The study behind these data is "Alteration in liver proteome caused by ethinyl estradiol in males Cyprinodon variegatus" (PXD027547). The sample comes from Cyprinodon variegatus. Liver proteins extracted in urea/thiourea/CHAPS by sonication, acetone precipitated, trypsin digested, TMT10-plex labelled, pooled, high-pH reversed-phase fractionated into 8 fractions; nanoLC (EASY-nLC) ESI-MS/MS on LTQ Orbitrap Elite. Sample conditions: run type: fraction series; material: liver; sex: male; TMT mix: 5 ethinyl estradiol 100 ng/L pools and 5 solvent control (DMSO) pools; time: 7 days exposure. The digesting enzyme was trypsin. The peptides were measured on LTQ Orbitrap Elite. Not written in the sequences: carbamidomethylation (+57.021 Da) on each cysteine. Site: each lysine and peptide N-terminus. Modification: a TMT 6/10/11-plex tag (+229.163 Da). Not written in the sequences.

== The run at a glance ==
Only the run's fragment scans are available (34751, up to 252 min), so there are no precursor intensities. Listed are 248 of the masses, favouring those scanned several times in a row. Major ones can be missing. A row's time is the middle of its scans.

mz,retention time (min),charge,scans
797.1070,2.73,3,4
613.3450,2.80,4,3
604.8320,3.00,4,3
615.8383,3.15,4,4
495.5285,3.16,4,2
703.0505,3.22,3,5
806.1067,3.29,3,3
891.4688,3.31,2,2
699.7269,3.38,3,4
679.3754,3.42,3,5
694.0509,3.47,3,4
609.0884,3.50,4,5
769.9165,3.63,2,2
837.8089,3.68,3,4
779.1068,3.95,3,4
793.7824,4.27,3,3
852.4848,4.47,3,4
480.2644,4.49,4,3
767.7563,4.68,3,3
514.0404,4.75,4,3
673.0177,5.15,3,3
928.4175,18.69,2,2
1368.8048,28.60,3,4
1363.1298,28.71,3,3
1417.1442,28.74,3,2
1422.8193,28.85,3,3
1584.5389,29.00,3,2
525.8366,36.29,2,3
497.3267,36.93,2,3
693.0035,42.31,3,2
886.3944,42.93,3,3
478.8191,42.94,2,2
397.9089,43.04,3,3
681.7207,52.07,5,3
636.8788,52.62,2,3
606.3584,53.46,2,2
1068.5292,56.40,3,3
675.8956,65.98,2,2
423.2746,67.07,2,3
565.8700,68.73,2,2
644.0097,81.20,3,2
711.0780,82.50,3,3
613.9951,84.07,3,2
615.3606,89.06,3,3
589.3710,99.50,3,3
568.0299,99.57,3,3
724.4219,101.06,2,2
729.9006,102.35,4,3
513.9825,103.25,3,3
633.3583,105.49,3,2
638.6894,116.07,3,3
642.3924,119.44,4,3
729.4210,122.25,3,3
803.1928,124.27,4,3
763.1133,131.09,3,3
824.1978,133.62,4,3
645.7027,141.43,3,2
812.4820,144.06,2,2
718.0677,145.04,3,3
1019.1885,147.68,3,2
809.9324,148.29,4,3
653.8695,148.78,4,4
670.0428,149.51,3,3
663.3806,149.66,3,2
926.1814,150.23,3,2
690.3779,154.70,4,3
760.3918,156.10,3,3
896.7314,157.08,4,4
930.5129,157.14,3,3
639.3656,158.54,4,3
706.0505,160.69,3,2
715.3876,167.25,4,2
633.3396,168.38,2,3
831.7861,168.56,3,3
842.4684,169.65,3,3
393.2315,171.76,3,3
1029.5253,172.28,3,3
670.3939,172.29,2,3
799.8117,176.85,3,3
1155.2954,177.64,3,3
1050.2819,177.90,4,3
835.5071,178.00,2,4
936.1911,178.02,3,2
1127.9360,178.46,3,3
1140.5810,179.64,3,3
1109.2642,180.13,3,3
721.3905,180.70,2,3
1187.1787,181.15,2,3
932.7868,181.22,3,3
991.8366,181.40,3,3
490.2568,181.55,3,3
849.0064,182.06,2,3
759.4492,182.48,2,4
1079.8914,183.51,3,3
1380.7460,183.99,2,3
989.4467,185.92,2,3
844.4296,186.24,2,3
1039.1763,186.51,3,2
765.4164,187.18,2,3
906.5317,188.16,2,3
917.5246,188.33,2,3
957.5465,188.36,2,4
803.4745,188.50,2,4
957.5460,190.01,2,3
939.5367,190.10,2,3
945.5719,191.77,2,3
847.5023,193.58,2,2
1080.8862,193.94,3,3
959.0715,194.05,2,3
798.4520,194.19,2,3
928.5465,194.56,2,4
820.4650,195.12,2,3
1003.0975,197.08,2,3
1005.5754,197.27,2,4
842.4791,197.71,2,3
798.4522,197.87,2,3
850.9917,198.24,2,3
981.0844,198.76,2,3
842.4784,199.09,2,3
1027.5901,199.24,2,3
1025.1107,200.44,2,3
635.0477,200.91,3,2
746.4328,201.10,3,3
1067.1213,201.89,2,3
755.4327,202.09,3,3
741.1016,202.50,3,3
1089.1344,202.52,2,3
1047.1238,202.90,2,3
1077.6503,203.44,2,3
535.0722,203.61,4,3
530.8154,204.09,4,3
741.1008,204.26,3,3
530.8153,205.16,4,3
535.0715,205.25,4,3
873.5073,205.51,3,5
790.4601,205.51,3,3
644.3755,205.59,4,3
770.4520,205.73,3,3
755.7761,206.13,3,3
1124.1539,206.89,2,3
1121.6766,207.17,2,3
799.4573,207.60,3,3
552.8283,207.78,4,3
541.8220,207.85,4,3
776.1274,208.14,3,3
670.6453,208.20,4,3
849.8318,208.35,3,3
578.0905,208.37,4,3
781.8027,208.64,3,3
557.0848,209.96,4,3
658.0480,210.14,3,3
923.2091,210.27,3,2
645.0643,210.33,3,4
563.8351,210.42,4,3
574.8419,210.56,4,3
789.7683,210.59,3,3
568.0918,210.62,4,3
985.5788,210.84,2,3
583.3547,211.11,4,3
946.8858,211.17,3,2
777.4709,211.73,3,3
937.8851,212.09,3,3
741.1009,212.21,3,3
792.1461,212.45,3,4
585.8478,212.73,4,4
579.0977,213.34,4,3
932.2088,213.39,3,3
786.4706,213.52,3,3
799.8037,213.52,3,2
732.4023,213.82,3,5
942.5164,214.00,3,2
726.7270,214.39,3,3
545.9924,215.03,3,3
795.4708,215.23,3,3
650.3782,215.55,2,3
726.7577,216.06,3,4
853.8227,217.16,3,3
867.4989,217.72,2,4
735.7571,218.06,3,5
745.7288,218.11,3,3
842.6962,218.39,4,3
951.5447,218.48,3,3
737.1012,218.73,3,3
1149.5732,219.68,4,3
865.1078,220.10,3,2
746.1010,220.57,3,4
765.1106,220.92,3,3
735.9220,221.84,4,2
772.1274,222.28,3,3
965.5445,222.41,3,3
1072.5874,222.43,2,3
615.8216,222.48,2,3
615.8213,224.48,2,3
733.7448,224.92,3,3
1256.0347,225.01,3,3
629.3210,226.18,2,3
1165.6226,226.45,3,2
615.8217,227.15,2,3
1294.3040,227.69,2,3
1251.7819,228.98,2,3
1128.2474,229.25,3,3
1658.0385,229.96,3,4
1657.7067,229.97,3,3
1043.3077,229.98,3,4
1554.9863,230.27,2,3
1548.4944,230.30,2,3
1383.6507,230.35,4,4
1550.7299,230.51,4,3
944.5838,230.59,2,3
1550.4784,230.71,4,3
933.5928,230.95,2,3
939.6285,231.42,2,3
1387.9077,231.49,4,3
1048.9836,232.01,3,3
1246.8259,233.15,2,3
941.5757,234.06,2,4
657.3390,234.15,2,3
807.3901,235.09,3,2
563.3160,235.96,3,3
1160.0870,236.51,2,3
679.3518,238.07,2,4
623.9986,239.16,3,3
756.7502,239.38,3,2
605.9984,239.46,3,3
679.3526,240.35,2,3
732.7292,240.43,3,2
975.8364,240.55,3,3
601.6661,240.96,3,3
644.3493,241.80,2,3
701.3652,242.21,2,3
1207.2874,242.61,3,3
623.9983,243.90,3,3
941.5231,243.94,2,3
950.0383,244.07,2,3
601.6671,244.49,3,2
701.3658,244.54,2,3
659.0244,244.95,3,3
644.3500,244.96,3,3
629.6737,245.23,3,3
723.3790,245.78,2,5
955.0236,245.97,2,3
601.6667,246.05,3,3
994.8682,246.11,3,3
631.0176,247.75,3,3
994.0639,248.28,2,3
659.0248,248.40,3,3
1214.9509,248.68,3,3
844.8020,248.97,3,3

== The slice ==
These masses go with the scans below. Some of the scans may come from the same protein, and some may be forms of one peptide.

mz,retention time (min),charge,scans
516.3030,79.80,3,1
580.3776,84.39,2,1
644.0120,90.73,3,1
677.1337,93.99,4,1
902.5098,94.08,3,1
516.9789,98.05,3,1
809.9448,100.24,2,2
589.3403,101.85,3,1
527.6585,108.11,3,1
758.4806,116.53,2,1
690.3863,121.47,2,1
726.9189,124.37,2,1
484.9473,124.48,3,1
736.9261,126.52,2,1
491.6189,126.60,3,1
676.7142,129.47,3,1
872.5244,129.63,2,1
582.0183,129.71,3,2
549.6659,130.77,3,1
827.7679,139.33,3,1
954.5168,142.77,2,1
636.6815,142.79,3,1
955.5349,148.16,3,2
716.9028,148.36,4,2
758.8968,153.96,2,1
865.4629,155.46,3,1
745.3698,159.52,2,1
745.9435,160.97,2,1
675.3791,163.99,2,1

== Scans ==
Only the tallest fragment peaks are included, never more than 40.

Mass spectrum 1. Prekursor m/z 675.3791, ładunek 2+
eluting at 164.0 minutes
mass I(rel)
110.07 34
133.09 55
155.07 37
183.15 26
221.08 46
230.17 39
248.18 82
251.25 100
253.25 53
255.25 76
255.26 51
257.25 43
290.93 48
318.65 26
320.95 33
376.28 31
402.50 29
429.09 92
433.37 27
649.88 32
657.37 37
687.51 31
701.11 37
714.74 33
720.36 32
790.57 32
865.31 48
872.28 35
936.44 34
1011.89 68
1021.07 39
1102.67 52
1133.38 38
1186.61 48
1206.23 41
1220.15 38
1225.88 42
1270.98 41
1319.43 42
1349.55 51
Assigned peaks: no assignments
Proposed peptide: not identified

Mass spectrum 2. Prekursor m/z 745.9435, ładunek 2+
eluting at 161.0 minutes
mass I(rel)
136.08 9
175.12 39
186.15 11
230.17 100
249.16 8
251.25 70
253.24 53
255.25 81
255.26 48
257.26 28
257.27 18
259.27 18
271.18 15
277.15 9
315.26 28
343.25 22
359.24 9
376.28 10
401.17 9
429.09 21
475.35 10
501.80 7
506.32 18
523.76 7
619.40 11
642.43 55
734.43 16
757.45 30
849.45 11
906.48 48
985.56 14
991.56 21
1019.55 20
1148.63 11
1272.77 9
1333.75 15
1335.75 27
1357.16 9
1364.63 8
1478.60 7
Assigned peaks: 136.08 = imm Y, 175.12 = y1, 230.17 = whole tag, 271.18 = y2-NH3, 315.26 = a1, 343.25 = b1, 359.24 = y3, 401.17 = internal IDDG, 506.32 = b2, 619.40 = b3, 642.43 = y6, 734.43 = b4, 757.45 = y7, 849.45 = b5, 906.48 = b6, 985.56 = y9, 991.56 = a7, 1019.55 = b7, 1148.63 = y10
Proposed peptide: IYIDDGLLALR (secure)
Protein: Pyruvate kinase (A0A3Q2CNI3)

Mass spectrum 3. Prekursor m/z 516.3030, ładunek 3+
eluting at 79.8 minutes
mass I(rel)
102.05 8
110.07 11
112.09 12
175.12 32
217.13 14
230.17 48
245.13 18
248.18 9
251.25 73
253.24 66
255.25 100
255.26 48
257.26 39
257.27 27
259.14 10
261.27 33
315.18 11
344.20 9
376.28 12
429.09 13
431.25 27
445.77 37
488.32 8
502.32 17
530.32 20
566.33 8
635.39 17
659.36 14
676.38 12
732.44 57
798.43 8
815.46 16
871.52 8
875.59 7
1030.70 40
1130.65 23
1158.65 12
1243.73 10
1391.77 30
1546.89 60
Assigned peaks: 102.05 = imm E, 112.09 = imm R-NH3, 175.12 = y1, 230.17 = whole tag, 259.14 = y2-NH3, 344.20 = internal PFV, 431.25 = b3, 488.32 = y4, 502.32 = a4, 530.32 = b4, 635.39 = y5, 659.36 = b5, 732.44 = y6, 798.43 = b6-NH3, 815.46 = b6, 871.52 = y7-NH3, 1130.65 = a9, 1158.65 = b9, 1546.89 = precursor
Proposed peptide: SGGVERPFVLTR (secure)
Protein: Neutral alpha-glucosidase AB (A0A3Q2CWG7)

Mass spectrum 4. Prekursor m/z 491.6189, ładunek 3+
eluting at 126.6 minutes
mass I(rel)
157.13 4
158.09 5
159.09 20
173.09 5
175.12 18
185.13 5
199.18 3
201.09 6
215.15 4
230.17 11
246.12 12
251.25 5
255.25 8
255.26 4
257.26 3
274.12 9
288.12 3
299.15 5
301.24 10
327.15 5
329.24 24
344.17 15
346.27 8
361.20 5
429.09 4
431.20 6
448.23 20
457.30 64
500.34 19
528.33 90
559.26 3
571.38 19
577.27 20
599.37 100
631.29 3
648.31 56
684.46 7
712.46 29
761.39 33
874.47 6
Assigned peaks: 157.13 = internal AI-CO, 158.09 = y1-NH3, 159.09 = imm W, 173.09 = internal AE-CO, 175.12 = y1, 185.13 = internal AI, 201.09 = internal AE, 230.17 = whole tag, 246.12 = internal SW-CO, 274.12 = internal SW, 288.12 = internal AES, 301.24 = a1, 329.24 = b1, 344.17 = y2-NH3, 361.20 = y2, 431.20 = y3-NH3, 448.23 = y3, 457.30 = b2, 500.34 = a3, 528.33 = b3, 559.26 = y4-H2O, 571.38 = a4, 577.27 = y4, 599.37 = b4, 631.29 = y5-NH3, 648.31 = y5, 684.46 = a5, 712.46 = b5, 761.39 = y6, 874.47 = y7
Proposed peptide: VQAAIIAESWR (secure)
Protein: Crystallin, lambda 1 (A0A3Q2D7C1)

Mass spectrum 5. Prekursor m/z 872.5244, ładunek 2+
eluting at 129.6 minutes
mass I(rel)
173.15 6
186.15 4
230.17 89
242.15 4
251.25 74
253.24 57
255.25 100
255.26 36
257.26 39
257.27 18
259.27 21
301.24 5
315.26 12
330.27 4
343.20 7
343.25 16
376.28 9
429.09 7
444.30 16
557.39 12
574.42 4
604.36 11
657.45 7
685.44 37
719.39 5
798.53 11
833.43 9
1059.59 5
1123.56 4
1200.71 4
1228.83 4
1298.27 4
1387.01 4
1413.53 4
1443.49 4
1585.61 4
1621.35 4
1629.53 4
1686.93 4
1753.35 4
Assigned peaks: 230.17 = whole tag, 315.26 = a1, 343.20 = internal TLQ, 343.25 = b1, 376.28 = y1, 444.30 = b2, 557.39 = b3, 604.36 = y3, 657.45 = a4, 685.44 = b4, 719.39 = y4, 798.53 = b5, 833.43 = y5, 1059.59 = y7
Proposed peptide: LTLQLINDNNK (secure)
Protein: Neutral alpha-glucosidase AB (A0A3Q2CWG7)

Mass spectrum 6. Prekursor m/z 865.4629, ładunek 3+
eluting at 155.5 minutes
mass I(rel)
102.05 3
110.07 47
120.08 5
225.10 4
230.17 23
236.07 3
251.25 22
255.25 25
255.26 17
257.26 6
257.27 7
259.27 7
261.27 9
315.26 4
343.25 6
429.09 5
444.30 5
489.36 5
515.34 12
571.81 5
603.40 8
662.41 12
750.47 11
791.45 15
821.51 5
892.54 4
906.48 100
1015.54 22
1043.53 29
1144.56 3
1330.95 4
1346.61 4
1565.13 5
Assigned peaks: 102.05 = imm E, 110.07 = imm H, 120.08 = imm F, 230.17 = whole tag, 315.26 = a1, 343.25 = b1, 444.30 = b2, 489.36 = y2, 515.34 = b3, 571.81 = b8²⁺, 603.40 = y3, 662.41 = b4, 750.47 = y4, 791.45 = b5, 821.51 = y5, 892.54 = y6, 906.48 = b6, 1015.54 = a7, 1043.53 = b7
Proposed peptide: ITAFEDHVQSMDVAAFNKI (secure)
Protein: Elongation factor 1-beta (A0A3Q2EGB0)

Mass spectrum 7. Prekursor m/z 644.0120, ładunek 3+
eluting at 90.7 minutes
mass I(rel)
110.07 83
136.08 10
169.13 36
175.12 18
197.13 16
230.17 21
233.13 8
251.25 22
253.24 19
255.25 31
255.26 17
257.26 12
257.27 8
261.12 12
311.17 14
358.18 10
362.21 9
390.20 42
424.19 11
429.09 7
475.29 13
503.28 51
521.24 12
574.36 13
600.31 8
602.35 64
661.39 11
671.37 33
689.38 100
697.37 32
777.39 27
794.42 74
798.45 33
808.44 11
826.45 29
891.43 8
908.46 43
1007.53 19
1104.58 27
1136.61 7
Assigned peaks: 110.07 = imm H, 136.08 = imm Y, 169.13 = internal PV-CO, 175.12 = y1, 197.13 = internal PV, 230.17 = whole tag, 233.13 = internal PY-CO, 261.12 = internal PY, 311.17 = internal PVN, 358.18 = internal PPY, 362.21 = a1, 390.20 = b1, 424.19 = internal PYY, 475.29 = a2, 503.28 = b2, 521.24 = internal PPYY, 574.36 = a3, 600.31 = y4, 602.35 = b3, 661.39 = a4, 671.37 = b4-H2O, 689.38 = b4, 697.37 = y5, 777.39 = y6-NH3, 794.42 = y6, 798.45 = a5, 808.44 = b5-H2O, 826.45 = b5, 891.43 = y7-NH3, 908.46 = y7, 1007.53 = y8, 1104.58 = y9, 1136.61 = b8
Proposed peptide: CLVSHPVNPPYYVR (secure)
Protein: Crystallin, lambda 1 (A0A3Q2D7C1)

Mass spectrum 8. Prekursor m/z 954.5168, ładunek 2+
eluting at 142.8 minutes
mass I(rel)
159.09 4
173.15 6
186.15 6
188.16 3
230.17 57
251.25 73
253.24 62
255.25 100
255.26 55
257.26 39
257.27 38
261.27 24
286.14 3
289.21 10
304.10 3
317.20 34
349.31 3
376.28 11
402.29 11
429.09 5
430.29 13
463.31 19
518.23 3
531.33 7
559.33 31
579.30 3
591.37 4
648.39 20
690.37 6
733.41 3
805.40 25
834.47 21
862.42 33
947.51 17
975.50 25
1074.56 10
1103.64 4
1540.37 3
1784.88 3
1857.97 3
Assigned peaks: 159.09 = imm W, 230.17 = whole tag, 286.14 = internal DGL, 289.21 = a1, 304.10 = internal MDG, 317.20 = b1, 376.28 = y1, 402.29 = a2, 430.29 = b2, 463.31 = y2, 531.33 = a3, 559.33 = b3, 591.37 = y3, 648.39 = y4, 690.37 = b4, 805.40 = b5, 834.47 = y5, 862.42 = b6, 947.51 = a7, 975.50 = b7, 1074.56 = b8, 1103.64 = y8
Proposed peptide: SIEMDGLVWGQSK (secure)
Protein: Elongation factor 1-beta (A0A3Q2EGB0)

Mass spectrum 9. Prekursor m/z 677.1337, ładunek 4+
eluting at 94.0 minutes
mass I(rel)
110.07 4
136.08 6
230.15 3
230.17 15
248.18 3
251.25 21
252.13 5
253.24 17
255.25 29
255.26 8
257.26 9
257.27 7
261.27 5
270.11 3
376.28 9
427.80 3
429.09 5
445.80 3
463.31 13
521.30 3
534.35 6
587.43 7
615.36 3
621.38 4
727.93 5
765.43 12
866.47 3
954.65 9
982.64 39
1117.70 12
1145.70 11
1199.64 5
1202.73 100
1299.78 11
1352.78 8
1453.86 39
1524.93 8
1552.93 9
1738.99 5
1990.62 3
Assigned peaks: 136.08 = imm Y, 230.17 = whole tag, 252.13 = internal GPP, 376.28 = y1, 427.80 = b4²⁺, 463.31 = y2, 534.35 = y3, 587.43 = b1, 621.38 = y4, 765.43 = y6, 866.47 = y7, 954.65 = a5, 982.64 = b5, 1145.70 = b6, 1202.73 = b7, 1299.78 = b8, 1453.86 = b10, 1524.93 = a11, 1552.93 = b11, 1738.99 = b13
Proposed peptide: KPLGQYGPPGVADTTSGSASK (secure)
Protein: Elongation factor 1-beta (A0A3Q2EGB0)

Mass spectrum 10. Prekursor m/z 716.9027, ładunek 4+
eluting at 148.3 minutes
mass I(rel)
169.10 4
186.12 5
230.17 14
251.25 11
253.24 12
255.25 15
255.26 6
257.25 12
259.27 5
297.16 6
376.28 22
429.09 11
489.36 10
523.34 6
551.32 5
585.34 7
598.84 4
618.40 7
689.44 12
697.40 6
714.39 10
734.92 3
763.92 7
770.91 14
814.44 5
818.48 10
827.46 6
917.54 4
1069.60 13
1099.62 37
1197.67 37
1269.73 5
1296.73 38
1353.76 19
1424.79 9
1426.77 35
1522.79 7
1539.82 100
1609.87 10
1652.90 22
Assigned peaks: 230.17 = whole tag, 376.28 = y1, 523.34 = y2, 598.84 = b9²⁺, 697.40 = y4, 1099.62 = b8, 1426.77 = b11, 1609.87 = b13-NH3
Proposed peptide: RLTPLSSDPTEVTAIGAVESSFK isolated at M+1 (probable)
Protein: Pyruvate kinase (A0A3Q2CNI3)

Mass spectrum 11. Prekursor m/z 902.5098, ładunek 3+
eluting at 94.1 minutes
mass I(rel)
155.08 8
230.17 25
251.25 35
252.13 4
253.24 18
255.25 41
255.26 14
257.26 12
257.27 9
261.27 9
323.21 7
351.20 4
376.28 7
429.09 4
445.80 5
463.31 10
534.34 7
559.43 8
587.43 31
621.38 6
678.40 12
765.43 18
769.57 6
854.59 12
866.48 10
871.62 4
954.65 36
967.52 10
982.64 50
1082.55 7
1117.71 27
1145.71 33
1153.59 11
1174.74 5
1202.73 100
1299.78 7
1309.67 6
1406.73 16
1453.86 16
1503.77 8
The same neutral mass as scan 9, at another charge and at about the same time. The peaks in common include scan 9's b8, b10, y1, y2, y3, y4, y6 and y7.
Assigned peaks: 155.08 = internal GP, 230.17 = whole tag, 252.13 = internal GPP, 351.20 = internal PPGV, 376.28 = y1, 463.31 = y2, 534.34 = y3, 559.43 = a1, 587.43 = b1, 621.38 = y4, 678.40 = y5, 765.43 = y6, 769.57 = a3, 854.59 = b4, 866.48 = y7, 954.65 = a5, 967.52 = y8, 982.64 = b5, 1082.55 = y9, 1117.71 = a6, 1145.71 = b6, 1153.59 = y10, 1174.74 = a7, 1202.73 = b7, 1299.78 = b8, 1309.67 = y12, 1406.73 = y13, 1453.86 = b10
Proposed peptide: KPLGQYGPPGVADTTSGSASK (secure)
Protein: Elongation factor 1-beta (A0A3Q2EGB0)

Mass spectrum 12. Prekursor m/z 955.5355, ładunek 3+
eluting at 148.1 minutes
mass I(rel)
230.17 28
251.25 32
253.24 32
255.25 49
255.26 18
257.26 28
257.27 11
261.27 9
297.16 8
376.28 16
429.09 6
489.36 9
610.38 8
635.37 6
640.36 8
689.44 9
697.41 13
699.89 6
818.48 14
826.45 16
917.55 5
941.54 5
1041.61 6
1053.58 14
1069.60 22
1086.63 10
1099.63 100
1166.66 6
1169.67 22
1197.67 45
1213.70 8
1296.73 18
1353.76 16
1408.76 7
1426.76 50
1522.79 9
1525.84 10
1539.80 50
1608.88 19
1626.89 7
Assigned peaks: 230.17 = whole tag, 376.28 = y1, 610.38 = y3, 640.36 = b10-H2O²⁺, 697.41 = y4, 826.45 = y5, 1053.58 = y8, 1099.63 = b8, 1166.66 = y9, 1408.76 = b11-H2O, 1525.84 = b12, 1608.88 = b13-H2O, 1626.89 = b13
Proposed peptide: RLTPLSSDPTEVTAIGAVESSFK isolated at M+1 (probable)
Protein: Pyruvate kinase (A0A3Q2CNI3)

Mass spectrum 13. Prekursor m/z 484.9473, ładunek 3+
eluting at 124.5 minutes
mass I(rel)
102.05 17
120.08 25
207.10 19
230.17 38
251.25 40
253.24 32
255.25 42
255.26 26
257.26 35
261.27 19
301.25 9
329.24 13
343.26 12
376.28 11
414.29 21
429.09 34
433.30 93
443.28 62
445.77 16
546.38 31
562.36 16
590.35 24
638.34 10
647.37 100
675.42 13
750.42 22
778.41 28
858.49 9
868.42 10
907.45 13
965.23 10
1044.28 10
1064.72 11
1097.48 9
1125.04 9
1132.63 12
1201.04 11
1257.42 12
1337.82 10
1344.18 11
Assigned peaks: 102.05 = imm E, 120.08 = imm F, 230.17 = whole tag, 301.25 = a1, 329.24 = b1, 376.28 = y1, 433.30 = y2, 443.28 = b2, 546.38 = y3, 562.36 = a3, 590.35 = b3, 647.37 = b4, 675.42 = y4, 750.42 = a5, 778.41 = b5, 907.45 = b6
Proposed peptide: VNFGMEIGK (secure)
Protein: Pyruvate kinase (A0A3Q2CNI3)

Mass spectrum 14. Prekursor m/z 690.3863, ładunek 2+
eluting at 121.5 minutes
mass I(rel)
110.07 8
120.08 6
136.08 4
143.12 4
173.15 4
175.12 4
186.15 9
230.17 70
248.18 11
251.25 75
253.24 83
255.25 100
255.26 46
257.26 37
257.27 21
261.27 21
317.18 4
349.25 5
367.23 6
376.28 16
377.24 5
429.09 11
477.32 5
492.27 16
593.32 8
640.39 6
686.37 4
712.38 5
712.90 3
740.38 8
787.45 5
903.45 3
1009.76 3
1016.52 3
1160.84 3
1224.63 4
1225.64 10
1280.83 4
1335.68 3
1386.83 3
Assigned peaks: 120.08 = imm F, 136.08 = imm Y, 230.17 = whole tag, 349.25 = a1, 376.28 = y1, 377.24 = b1, 477.32 = y2, 492.27 = b2, 593.32 = b3, 640.39 = y3, 712.38 = a4, 740.38 = b4, 787.45 = y4, 903.45 = b5
Proposed peptide: FDTFYTK (probable)
Protein: Cytokine receptor common subunit gamma-like (A0A3Q2FX65)

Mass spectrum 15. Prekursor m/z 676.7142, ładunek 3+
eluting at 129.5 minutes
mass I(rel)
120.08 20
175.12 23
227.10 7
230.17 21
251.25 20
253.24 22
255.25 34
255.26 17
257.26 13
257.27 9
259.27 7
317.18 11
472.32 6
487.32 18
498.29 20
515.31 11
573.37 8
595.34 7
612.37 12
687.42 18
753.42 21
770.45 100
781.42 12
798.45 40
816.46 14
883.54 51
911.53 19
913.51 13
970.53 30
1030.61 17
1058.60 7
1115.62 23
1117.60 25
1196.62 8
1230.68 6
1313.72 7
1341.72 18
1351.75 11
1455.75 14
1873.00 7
Assigned peaks: 120.08 = imm F, 175.12 = y1, 227.10 = internal EP, 230.17 = whole tag, 472.32 = y4, 487.32 = a2, 498.29 = b2-NH3, 515.31 = b2, 573.37 = y5, 595.34 = b3-NH3, 612.37 = b3, 687.42 = y6, 770.45 = a4, 781.42 = b4-NH3, 798.45 = b4, 816.46 = y7, 883.54 = a5, 911.53 = b5, 913.51 = y8, 970.53 = y9, 1030.61 = a6, 1058.60 = b6, 1115.62 = b7, 1117.60 = y10, 1230.68 = y11, 1313.72 = a9, 1341.72 = b9, 1455.75 = b10
Proposed peptide: REPWLFGPENTALIR (secure)
Protein: Neutral alpha-glucosidase AB (A0A3Q2CWG7)

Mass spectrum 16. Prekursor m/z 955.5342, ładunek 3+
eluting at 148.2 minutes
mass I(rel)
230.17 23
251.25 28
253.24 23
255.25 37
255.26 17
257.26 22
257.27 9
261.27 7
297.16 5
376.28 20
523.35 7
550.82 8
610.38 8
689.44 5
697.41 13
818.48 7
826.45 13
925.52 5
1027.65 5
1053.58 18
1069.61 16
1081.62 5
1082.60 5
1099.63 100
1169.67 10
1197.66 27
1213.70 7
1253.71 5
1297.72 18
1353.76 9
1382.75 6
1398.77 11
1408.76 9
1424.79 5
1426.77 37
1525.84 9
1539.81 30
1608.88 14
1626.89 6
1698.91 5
Assigned peaks: 230.17 = whole tag, 376.28 = y1, 523.35 = y2, 610.38 = y3, 697.41 = y4, 826.45 = y5, 925.52 = y6, 1053.58 = y8, 1081.62 = b8-H2O, 1082.60 = b8-NH3, 1099.63 = b8, 1297.72 = b10, 1398.77 = a11, 1408.76 = b11-H2O, 1426.77 = b11, 1525.84 = b12, 1608.88 = b13-H2O, 1626.89 = b13
Proposed peptide: RLTPLSSDPTEVTAIGAVESSFK isolated at M+1 (secure)
Protein: Pyruvate kinase (A0A3Q2CNI3)

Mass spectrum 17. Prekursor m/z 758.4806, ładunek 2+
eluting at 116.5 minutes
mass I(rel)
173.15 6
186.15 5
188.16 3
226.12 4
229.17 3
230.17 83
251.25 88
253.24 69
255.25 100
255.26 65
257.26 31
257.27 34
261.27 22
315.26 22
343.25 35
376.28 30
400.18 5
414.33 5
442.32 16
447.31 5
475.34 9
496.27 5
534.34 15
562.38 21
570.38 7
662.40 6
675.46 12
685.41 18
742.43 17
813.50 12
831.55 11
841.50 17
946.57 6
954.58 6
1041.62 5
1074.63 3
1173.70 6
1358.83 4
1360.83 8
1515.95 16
Assigned peaks: 230.17 = whole tag, 315.26 = a1, 343.25 = b1, 376.28 = y1, 400.18 = internal VQDG, 414.33 = a2, 442.32 = b2, 475.34 = y2, 562.38 = y3, 570.38 = b3, 675.46 = y4, 685.41 = b4, 742.43 = b5, 813.50 = a6, 831.55 = y6, 841.50 = b6, 946.57 = y7, 954.58 = b7, 1041.62 = b8, 1074.63 = y8, 1173.70 = y9, 1515.95 = precursor
Proposed peptide: LVQDGVISVK (secure)
Protein: Crystallin, lambda 1 (A0A3Q2D7C1)

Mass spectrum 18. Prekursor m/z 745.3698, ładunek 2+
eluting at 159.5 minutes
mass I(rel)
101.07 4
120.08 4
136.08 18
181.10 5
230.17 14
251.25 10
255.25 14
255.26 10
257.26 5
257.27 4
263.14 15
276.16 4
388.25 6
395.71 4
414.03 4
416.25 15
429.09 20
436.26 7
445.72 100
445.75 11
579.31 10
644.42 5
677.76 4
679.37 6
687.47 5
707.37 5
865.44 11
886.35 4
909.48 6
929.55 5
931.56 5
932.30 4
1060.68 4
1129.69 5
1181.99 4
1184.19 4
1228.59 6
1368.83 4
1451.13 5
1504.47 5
Assigned peaks: 101.07 = imm Q, 120.08 = imm F, 136.08 = imm Y, 230.17 = whole tag, 263.14 = y2, 388.25 = a1, 416.25 = b1, 579.31 = b2, 679.37 = a3, 707.37 = b3, 865.44 = b5
Proposed peptide: WYQTGAYQPF (secure)
Protein: Neutral alpha-glucosidase AB (A0A3Q2CWG7)

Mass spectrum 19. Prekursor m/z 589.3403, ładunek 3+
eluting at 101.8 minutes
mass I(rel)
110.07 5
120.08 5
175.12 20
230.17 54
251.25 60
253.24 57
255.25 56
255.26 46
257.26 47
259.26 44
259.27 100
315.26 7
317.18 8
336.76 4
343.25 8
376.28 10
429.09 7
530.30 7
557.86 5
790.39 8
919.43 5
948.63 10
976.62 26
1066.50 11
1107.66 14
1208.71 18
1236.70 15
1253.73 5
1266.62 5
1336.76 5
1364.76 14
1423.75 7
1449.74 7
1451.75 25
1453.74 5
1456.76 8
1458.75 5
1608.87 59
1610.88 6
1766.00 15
Assigned peaks: 120.08 = imm F, 175.12 = y1, 230.17 = whole tag, 315.26 = a1, 343.25 = b1, 530.30 = y4, 790.39 = y6, 919.43 = y7, 948.63 = a4, 976.62 = b4, 1066.50 = y8, 1107.66 = b5, 1208.71 = a6, 1236.70 = b6, 1336.76 = a7, 1364.76 = b7, 1423.75 = y9, 1766.00 = precursor
Proposed peptide: IKFEMEQNLR (secure)
Protein: Keratin, type I cytoskeletal 9 (KRT9, P35527, Homo sapiens) (or a close relative), a common contaminant

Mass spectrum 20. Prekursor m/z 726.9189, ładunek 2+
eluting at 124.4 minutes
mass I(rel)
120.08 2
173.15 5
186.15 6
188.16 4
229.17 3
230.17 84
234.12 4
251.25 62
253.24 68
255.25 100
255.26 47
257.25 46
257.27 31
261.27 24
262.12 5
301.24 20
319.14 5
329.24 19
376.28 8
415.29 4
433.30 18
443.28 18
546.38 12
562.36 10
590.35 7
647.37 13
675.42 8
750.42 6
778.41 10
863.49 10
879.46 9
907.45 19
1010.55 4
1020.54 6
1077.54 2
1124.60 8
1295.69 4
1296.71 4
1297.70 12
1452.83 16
The same neutral mass as scan 13, at another charge and at about the same time. The peaks in common include that scan's b3, b4, b5, b6, y1, y2, y3 and y4.
Assigned peaks: 120.08 = imm F, 230.17 = whole tag, 301.24 = a1, 319.14 = internal NFG, 329.24 = b1, 376.28 = y1, 415.29 = a2, 433.30 = y2, 443.28 = b2, 546.38 = y3, 562.36 = a3, 590.35 = b3, 647.37 = b4, 675.42 = y4, 750.42 = a5, 778.41 = b5, 863.49 = y6, 879.46 = a6, 907.45 = b6, 1010.55 = y7, 1020.54 = b7, 1124.60 = y8, 1452.83 = precursor
Proposed peptide: VNFGMEIGK (secure)
Protein: Pyruvate kinase (A0A3Q2CNI3)

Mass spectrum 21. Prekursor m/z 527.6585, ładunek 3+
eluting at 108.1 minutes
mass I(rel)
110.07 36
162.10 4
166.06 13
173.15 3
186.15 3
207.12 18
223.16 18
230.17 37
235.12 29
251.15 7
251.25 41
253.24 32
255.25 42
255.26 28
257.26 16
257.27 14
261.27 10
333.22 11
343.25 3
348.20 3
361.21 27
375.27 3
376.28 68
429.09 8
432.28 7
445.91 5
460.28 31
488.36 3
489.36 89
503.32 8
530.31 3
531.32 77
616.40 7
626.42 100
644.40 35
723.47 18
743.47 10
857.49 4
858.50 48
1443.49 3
Assigned peaks: 110.07 = imm H, 207.12 = internal PH-CO, 223.16 = internal HI-CO, 230.17 = whole tag, 235.12 = internal PH, 251.15 = internal HI, 333.22 = a1, 348.20 = internal PHI, 361.21 = b1, 376.28 = y1, 432.28 = a2, 460.28 = b2, 489.36 = y2, 503.32 = a3, 531.32 = b3, 616.40 = a4, 626.42 = y3, 644.40 = b4, 723.47 = y4, 743.47 = b5, 858.50 = b6
Proposed peptide: MVAIVDPHIK (secure)
Protein: Neutral alpha-glucosidase AB (A0A3Q2CWG7)

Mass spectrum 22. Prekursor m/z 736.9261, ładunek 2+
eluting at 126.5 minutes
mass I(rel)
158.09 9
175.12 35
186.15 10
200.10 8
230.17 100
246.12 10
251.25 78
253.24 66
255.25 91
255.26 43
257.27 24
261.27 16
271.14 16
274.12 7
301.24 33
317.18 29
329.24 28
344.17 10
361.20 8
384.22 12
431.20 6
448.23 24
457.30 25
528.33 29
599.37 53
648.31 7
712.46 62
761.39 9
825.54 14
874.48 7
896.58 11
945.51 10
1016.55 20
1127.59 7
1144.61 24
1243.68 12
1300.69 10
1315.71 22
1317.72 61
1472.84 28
The same neutral mass as scan 4, at another charge and at about the same time. Shared peaks include scan 4's b4, b5, y1, y2, y3, y5, y6 and y7.
Assigned peaks: 158.09 = y1-NH3, 175.12 = y1, 200.10 = internal QA, 230.17 = whole tag, 246.12 = internal SW-CO, 271.14 = internal QAA, 274.12 = internal SW, 301.24 = a1, 329.24 = b1, 344.17 = y2-NH3, 361.20 = y2, 384.22 = internal QAAI, 431.20 = y3-NH3, 448.23 = y3, 457.30 = b2, 528.33 = b3, 599.37 = b4, 648.31 = y5, 712.46 = b5, 761.39 = y6, 825.54 = b6, 874.48 = y7, 896.58 = b7, 945.51 = y8, 1016.55 = y9, 1127.59 = y10-NH3, 1144.61 = y10, 1472.84 = precursor
Proposed peptide: VQAAIIAESWR (secure)
Protein: Crystallin, lambda 1 (A0A3Q2D7C1)

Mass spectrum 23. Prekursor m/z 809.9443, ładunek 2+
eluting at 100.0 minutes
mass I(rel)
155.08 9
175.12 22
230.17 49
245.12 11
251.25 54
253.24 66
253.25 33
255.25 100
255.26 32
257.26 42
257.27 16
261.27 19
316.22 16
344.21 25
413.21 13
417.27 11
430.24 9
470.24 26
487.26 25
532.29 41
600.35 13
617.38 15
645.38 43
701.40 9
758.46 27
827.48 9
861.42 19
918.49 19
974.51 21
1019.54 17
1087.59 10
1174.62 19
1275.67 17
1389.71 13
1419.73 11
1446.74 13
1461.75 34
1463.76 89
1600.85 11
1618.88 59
Assigned peaks: 175.12 = y1, 230.17 = whole tag, 245.12 = y2-NH3, 316.22 = a1, 344.21 = b1, 413.21 = y4-NH3, 417.27 = a2, 430.24 = y4, 470.24 = y5-NH3, 487.26 = y5, 532.29 = b3, 600.35 = y6, 617.38 = a4, 645.38 = b4, 701.40 = y7, 758.46 = b5, 861.42 = y8, 918.49 = b6, 974.51 = y9, 1019.54 = b7, 1087.59 = y10, 1174.62 = y11, 1275.67 = y12, 1618.88 = precursor
Proposed peptide: NTSIICTIGPASR (secure)
Protein: Pyruvate kinase (A0A3Q2CNI3)

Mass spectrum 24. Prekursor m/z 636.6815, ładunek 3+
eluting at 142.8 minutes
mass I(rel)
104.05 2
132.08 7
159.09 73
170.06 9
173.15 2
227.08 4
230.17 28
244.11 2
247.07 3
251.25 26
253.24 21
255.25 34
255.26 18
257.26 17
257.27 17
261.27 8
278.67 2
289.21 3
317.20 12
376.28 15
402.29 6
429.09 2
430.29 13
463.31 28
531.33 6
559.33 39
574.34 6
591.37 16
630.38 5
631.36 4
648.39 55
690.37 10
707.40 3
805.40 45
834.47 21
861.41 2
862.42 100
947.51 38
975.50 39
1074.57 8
Same neutral mass as scan 8, at another charge and at about the same time. Recurring here: that scan's b6, b7, b8, y1, y2, y3, y4 and y5.
Assigned peaks: 104.05 = imm M, 159.09 = imm W, 230.17 = whole tag, 244.11 = internal WG, 247.07 = internal MD, 289.21 = a1, 317.20 = b1, 376.28 = y1, 402.29 = a2, 430.29 = b2, 463.31 = y2, 531.33 = a3, 559.33 = b3, 574.34 = y3-NH3, 591.37 = y3, 630.38 = y4-H2O, 631.36 = y4-NH3, 648.39 = y4, 690.37 = b4, 805.40 = b5, 834.47 = y5, 862.42 = b6, 947.51 = a7, 975.50 = b7, 1074.57 = b8
Proposed peptide: SIEMDGLVWGQSK (secure)
Protein: Elongation factor 1-beta (A0A3Q2EGB0)

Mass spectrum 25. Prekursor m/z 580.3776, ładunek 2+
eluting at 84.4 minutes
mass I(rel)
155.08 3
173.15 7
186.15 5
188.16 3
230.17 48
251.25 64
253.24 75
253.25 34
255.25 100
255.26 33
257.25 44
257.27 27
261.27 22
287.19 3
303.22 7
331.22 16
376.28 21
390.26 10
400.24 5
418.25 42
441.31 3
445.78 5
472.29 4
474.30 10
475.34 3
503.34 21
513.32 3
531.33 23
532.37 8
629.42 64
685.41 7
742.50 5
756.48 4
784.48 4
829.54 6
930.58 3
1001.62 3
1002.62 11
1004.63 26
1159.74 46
Assigned peaks: 230.17 = whole tag, 303.22 = a1, 331.22 = b1, 376.28 = y1, 390.26 = a2, 400.24 = b2-H2O, 418.25 = b2, 475.34 = y2, 503.34 = a3, 513.32 = b3-H2O, 531.33 = b3, 532.37 = y3, 629.42 = y4, 685.41 = b5, 742.50 = y5, 756.48 = a6, 784.48 = b6, 829.54 = y6, 1159.74 = precursor
Proposed peptide: TSLPGVK (secure)
Protein: Elongation factor 1-beta (A0A3Q2EGB0)

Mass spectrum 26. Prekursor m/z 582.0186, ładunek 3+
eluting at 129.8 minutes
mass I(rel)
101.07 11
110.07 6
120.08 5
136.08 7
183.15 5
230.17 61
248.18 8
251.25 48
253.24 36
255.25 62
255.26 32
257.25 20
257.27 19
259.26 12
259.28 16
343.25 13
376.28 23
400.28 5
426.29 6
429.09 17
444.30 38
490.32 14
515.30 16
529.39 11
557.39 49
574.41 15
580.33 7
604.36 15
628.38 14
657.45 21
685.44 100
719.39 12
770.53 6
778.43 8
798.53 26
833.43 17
Same neutral mass as scan 5, in a different charge state and at about the same time. The peaks in common include that scan's b2, b3, b4, b5, y1, y3, y4 and y5.
Assigned peaks: 101.07 = imm Q, 230.17 = whole tag, 343.25 = b1, 376.28 = y1, 426.29 = b2-H2O, 444.30 = b2, 490.32 = y2, 529.39 = a3, 557.39 = b3, 604.36 = y3, 657.45 = a4, 685.44 = b4, 719.39 = y4, 770.53 = a5, 798.53 = b5, 833.43 = y5
Proposed peptide: LTLQLINDNNK (secure)
Protein: Neutral alpha-glucosidase AB (A0A3Q2CWG7)

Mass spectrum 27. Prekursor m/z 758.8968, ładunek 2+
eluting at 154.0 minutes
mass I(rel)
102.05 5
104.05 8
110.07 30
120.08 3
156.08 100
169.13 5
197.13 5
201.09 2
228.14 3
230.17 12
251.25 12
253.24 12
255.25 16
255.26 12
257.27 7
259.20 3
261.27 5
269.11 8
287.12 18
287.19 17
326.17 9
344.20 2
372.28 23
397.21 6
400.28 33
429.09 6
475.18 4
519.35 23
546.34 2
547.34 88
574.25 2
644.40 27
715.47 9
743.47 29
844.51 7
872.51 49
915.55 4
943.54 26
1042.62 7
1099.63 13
Assigned peaks: 102.05 = imm E, 104.05 = imm M, 110.07 = imm H, 120.08 = imm F, 156.08 = y1, 169.13 = internal PV-CO, 197.13 = internal PV, 201.09 = internal EA, 228.14 = internal AVG, 230.17 = whole tag, 259.20 = a1, 269.11 = y2-H2O, 287.12 = y2, 287.19 = b1, 326.17 = internal PVE, 344.20 = internal FPV, 372.28 = a2, 397.21 = internal PVEA, 400.28 = b2, 475.18 = y4, 519.35 = a3, 547.34 = b3, 574.25 = y5, 644.40 = b4, 715.47 = a5, 743.47 = b5, 844.51 = a6, 872.51 = b6, 915.55 = a7, 943.54 = b7, 1042.62 = b8, 1099.63 = b9
Proposed peptide: GLFPVEAVGMMH (secure)
Protein: Pyruvate kinase (A0A3Q2CNI3)

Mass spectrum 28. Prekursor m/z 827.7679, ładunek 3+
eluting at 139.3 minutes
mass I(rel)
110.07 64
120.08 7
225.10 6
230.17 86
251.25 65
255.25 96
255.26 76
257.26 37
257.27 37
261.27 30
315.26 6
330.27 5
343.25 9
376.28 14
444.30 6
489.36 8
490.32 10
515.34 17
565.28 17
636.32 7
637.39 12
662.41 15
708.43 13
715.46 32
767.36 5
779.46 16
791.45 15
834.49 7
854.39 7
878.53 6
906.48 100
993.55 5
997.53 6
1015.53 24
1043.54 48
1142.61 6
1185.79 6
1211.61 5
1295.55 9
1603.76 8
Relative to scan 6, this peptide measures about 113.08 Da lighter. Shared peaks include scan 6's b1, b2, b3, b4, b5, b6 and b7. Moved by the same mass: scan 6's y2 to 376.28 (y1 here), y3 to 490.32 (y2 here), y4 to 637.39 (y3 here), y5 to 708.43 (y4 here), y6 to 779.46 (y5 here).
Assigned peaks: 110.07 = imm H, 120.08 = imm F, 230.17 = whole tag, 315.26 = a1, 343.25 = b1, 376.28 = y1, 444.30 = b2, 490.32 = y2, 515.34 = b3, 637.39 = y3, 662.41 = b4, 708.43 = y4, 779.46 = y5, 791.45 = b5, 878.53 = y6, 906.48 = b6, 993.55 = y7, 1043.54 = b7, 1142.61 = b8, 1603.76 = b12
Proposed peptide: ITAFEDHVQSMDVAAFNK (secure)
Protein: Elongation factor 1-beta (A0A3Q2EGB0)
Likely also present: GYDAMSYYDKIPELK, 3+, precursor 827.45. Ions: 489.36 = y2, 565.28 = b3, 636.32 = b4, 715.46 = y4, 767.36 = b5, 854.39 = b6, 1185.79 = y6, 1295.55 = b9

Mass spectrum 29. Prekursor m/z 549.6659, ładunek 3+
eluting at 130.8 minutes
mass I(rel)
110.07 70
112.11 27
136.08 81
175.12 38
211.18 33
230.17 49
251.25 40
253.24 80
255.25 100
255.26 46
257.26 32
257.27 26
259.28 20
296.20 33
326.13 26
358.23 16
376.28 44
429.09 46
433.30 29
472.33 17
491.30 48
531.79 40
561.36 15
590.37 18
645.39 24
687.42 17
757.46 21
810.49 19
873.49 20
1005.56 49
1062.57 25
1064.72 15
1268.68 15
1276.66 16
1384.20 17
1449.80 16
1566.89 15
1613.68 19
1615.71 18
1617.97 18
Relative to scan 2, the neutral mass is about 156.10 Da heavier. The peaks in common include scan 2's y1 and y7. Moved by the same mass: scan 2's b5 to 1005.56 (b6 here), b6 to 1062.57 (b7 here).
Assigned peaks: 136.08 = imm Y, 175.12 = y1, 230.17 = whole tag, 472.33 = y4, 531.79 = b7²⁺, 645.39 = b3-NH3, 757.46 = y7, 873.49 = b5-NH3, 1005.56 = b6, 1062.57 = b7
Proposed peptide: RIYIDDGLLALR (uncertain)
Protein: Pyruvate kinase (A0A3Q2CNI3), if the peptide is right

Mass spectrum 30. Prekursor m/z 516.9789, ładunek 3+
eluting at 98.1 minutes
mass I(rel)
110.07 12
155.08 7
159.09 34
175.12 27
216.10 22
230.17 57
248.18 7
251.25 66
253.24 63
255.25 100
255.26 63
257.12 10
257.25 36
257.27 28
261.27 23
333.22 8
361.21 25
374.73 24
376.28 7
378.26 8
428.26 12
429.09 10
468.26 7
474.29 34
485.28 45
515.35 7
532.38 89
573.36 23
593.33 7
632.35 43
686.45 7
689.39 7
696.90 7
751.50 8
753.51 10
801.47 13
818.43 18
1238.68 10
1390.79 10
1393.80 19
Assigned peaks: 175.12 = y1, 230.17 = whole tag, 333.22 = a1, 361.21 = b1, 374.73 = y4²⁺, 474.29 = b2, 515.35 = y2-NH3, 532.38 = y2, 573.36 = b3, 686.45 = b4, 801.47 = b5
Proposed peptide: MLVLDTDKR (secure)
Protein: mitogen-activated protein kinase (A0A3Q2DWT8)

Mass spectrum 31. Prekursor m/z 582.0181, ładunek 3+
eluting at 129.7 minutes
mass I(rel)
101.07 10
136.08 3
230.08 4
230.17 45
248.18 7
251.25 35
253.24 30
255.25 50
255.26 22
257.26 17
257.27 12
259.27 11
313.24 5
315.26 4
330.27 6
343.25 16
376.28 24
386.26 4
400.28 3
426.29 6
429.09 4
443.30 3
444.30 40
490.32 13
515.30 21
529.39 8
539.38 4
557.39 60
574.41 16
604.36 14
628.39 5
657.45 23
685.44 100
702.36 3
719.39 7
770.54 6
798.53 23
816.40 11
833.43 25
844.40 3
The same precursor as scan 26 and at about the same time. Recurring here: that scan's b3, b4, b5, y1, y2, y3, y4 and y5.
Assigned peaks: 101.07 = imm Q, 230.08 = internal ND, 230.17 = whole tag, 315.26 = a1, 343.25 = b1, 376.28 = y1, 426.29 = b2-H2O, 444.30 = b2, 490.32 = y2, 529.39 = a3, 539.38 = b3-H2O, 557.39 = b3, 604.36 = y3, 657.45 = a4, 685.44 = b4, 702.36 = y4-NH3, 719.39 = y4, 770.54 = a5, 798.53 = b5, 816.40 = y5-NH3, 833.43 = y5
Proposed peptide: LTLQLINDNNK (secure)
Protein: Neutral alpha-glucosidase AB (A0A3Q2CWG7)

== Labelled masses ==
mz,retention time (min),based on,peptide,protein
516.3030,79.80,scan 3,SGGVERPFVLTR,Neutral alpha-glucosidase AB (A0A3Q2CWG7)
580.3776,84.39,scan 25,TSLPGVK,Elongation factor 1-beta (A0A3Q2EGB0)
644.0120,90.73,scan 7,CLVSHPVNPPYYVR,"Crystallin, lambda 1 (A0A3Q2D7C1)"
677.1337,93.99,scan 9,KPLGQYGPPGVADTTSGSASK,Elongation factor 1-beta (A0A3Q2EGB0)
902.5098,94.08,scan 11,KPLGQYGPPGVADTTSGSASK,Elongation factor 1-beta (A0A3Q2EGB0)
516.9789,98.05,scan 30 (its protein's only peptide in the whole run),MLVLDTDKR,mitogen-activated protein kinase (A0A3Q2DWT8) (rests on one peptide)
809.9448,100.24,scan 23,NTSIICTIGPASR,Pyruvate kinase (A0A3Q2CNI3)
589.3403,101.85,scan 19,IKFEMEQNLR,"KRT9 of Homo sapiens (or a close relative), a contaminant"
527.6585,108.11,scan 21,MVAIVDPHIK,Neutral alpha-glucosidase AB (A0A3Q2CWG7)
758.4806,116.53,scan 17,LVQDGVISVK,"Crystallin, lambda 1 (A0A3Q2D7C1)"
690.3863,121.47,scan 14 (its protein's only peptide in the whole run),FDTFYTK,Cytokine receptor common subunit gamma-like (A0A3Q2FX65) (rests on one peptide)
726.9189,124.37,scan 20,VNFGMEIGK,Pyruvate kinase (A0A3Q2CNI3)
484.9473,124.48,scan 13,VNFGMEIGK,Pyruvate kinase (A0A3Q2CNI3)
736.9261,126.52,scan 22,VQAAIIAESWR,"Crystallin, lambda 1 (A0A3Q2D7C1)"
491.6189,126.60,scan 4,VQAAIIAESWR,"Crystallin, lambda 1 (A0A3Q2D7C1)"
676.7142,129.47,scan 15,REPWLFGPENTALIR,Neutral alpha-glucosidase AB (A0A3Q2CWG7)
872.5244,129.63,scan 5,LTLQLINDNNK,Neutral alpha-glucosidase AB (A0A3Q2CWG7)
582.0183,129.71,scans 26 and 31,LTLQLINDNNK,Neutral alpha-glucosidase AB (A0A3Q2CWG7)
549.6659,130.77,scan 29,RIYIDDGLLALR (uncertain),"Pyruvate kinase (A0A3Q2CNI3), if the peptide is right"
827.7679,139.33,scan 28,ITAFEDHVQSMDVAAFNK,Elongation factor 1-beta (A0A3Q2EGB0)
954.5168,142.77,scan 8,SIEMDGLVWGQSK,Elongation factor 1-beta (A0A3Q2EGB0)
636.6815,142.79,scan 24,SIEMDGLVWGQSK,Elongation factor 1-beta (A0A3Q2EGB0)
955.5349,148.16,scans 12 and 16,RLTPLSSDPTEVTAIGAVESSFK isolated at M+1,Pyruvate kinase (A0A3Q2CNI3)
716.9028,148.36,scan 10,RLTPLSSDPTEVTAIGAVESSFK isolated at M+1,Pyruvate kinase (A0A3Q2CNI3)
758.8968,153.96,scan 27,GLFPVEAVGMMH,Pyruvate kinase (A0A3Q2CNI3)
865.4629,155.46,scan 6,ITAFEDHVQSMDVAAFNKI,Elongation factor 1-beta (A0A3Q2EGB0)
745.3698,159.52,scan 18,WYQTGAYQPF,Neutral alpha-glucosidase AB (A0A3Q2CWG7)
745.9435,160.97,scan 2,IYIDDGLLALR,Pyruvate kinase (A0A3Q2CNI3)
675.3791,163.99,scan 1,no label,-

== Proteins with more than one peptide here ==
- Scans 2, 10, 12, 13, 16, 20, 23 and 27: 5 peptides of Pyruvate kinase (A0A3Q2CNI3). These scans cover residues 56-68, 186-196, 381-392, 413-435 and 503-511 of its 544 residues. Scan 29 may belong here too.
- Scans 3, 5, 15, 18, 21, 26 and 31: 5 peptides of Neutral alpha-glucosidase AB (A0A3Q2CWG7). These scans cover residues 67-77, 472-481, 599-610, 671-680 and 692-706 of its 951 residues.
- Scans 4, 7, 17 and 22: 3 peptides of Crystallin, lambda 1 (A0A3Q2D7C1). These scans cover residues 116-129 and 173-193 of its 292 residues.
- Scans 6, 8, 9, 11, 24, 25 and 28: 5 peptides of Elongation factor 1-beta (A0A3Q2EGB0). These scans cover residues 144-171, 240-252 and 283-301 of its 301 residues.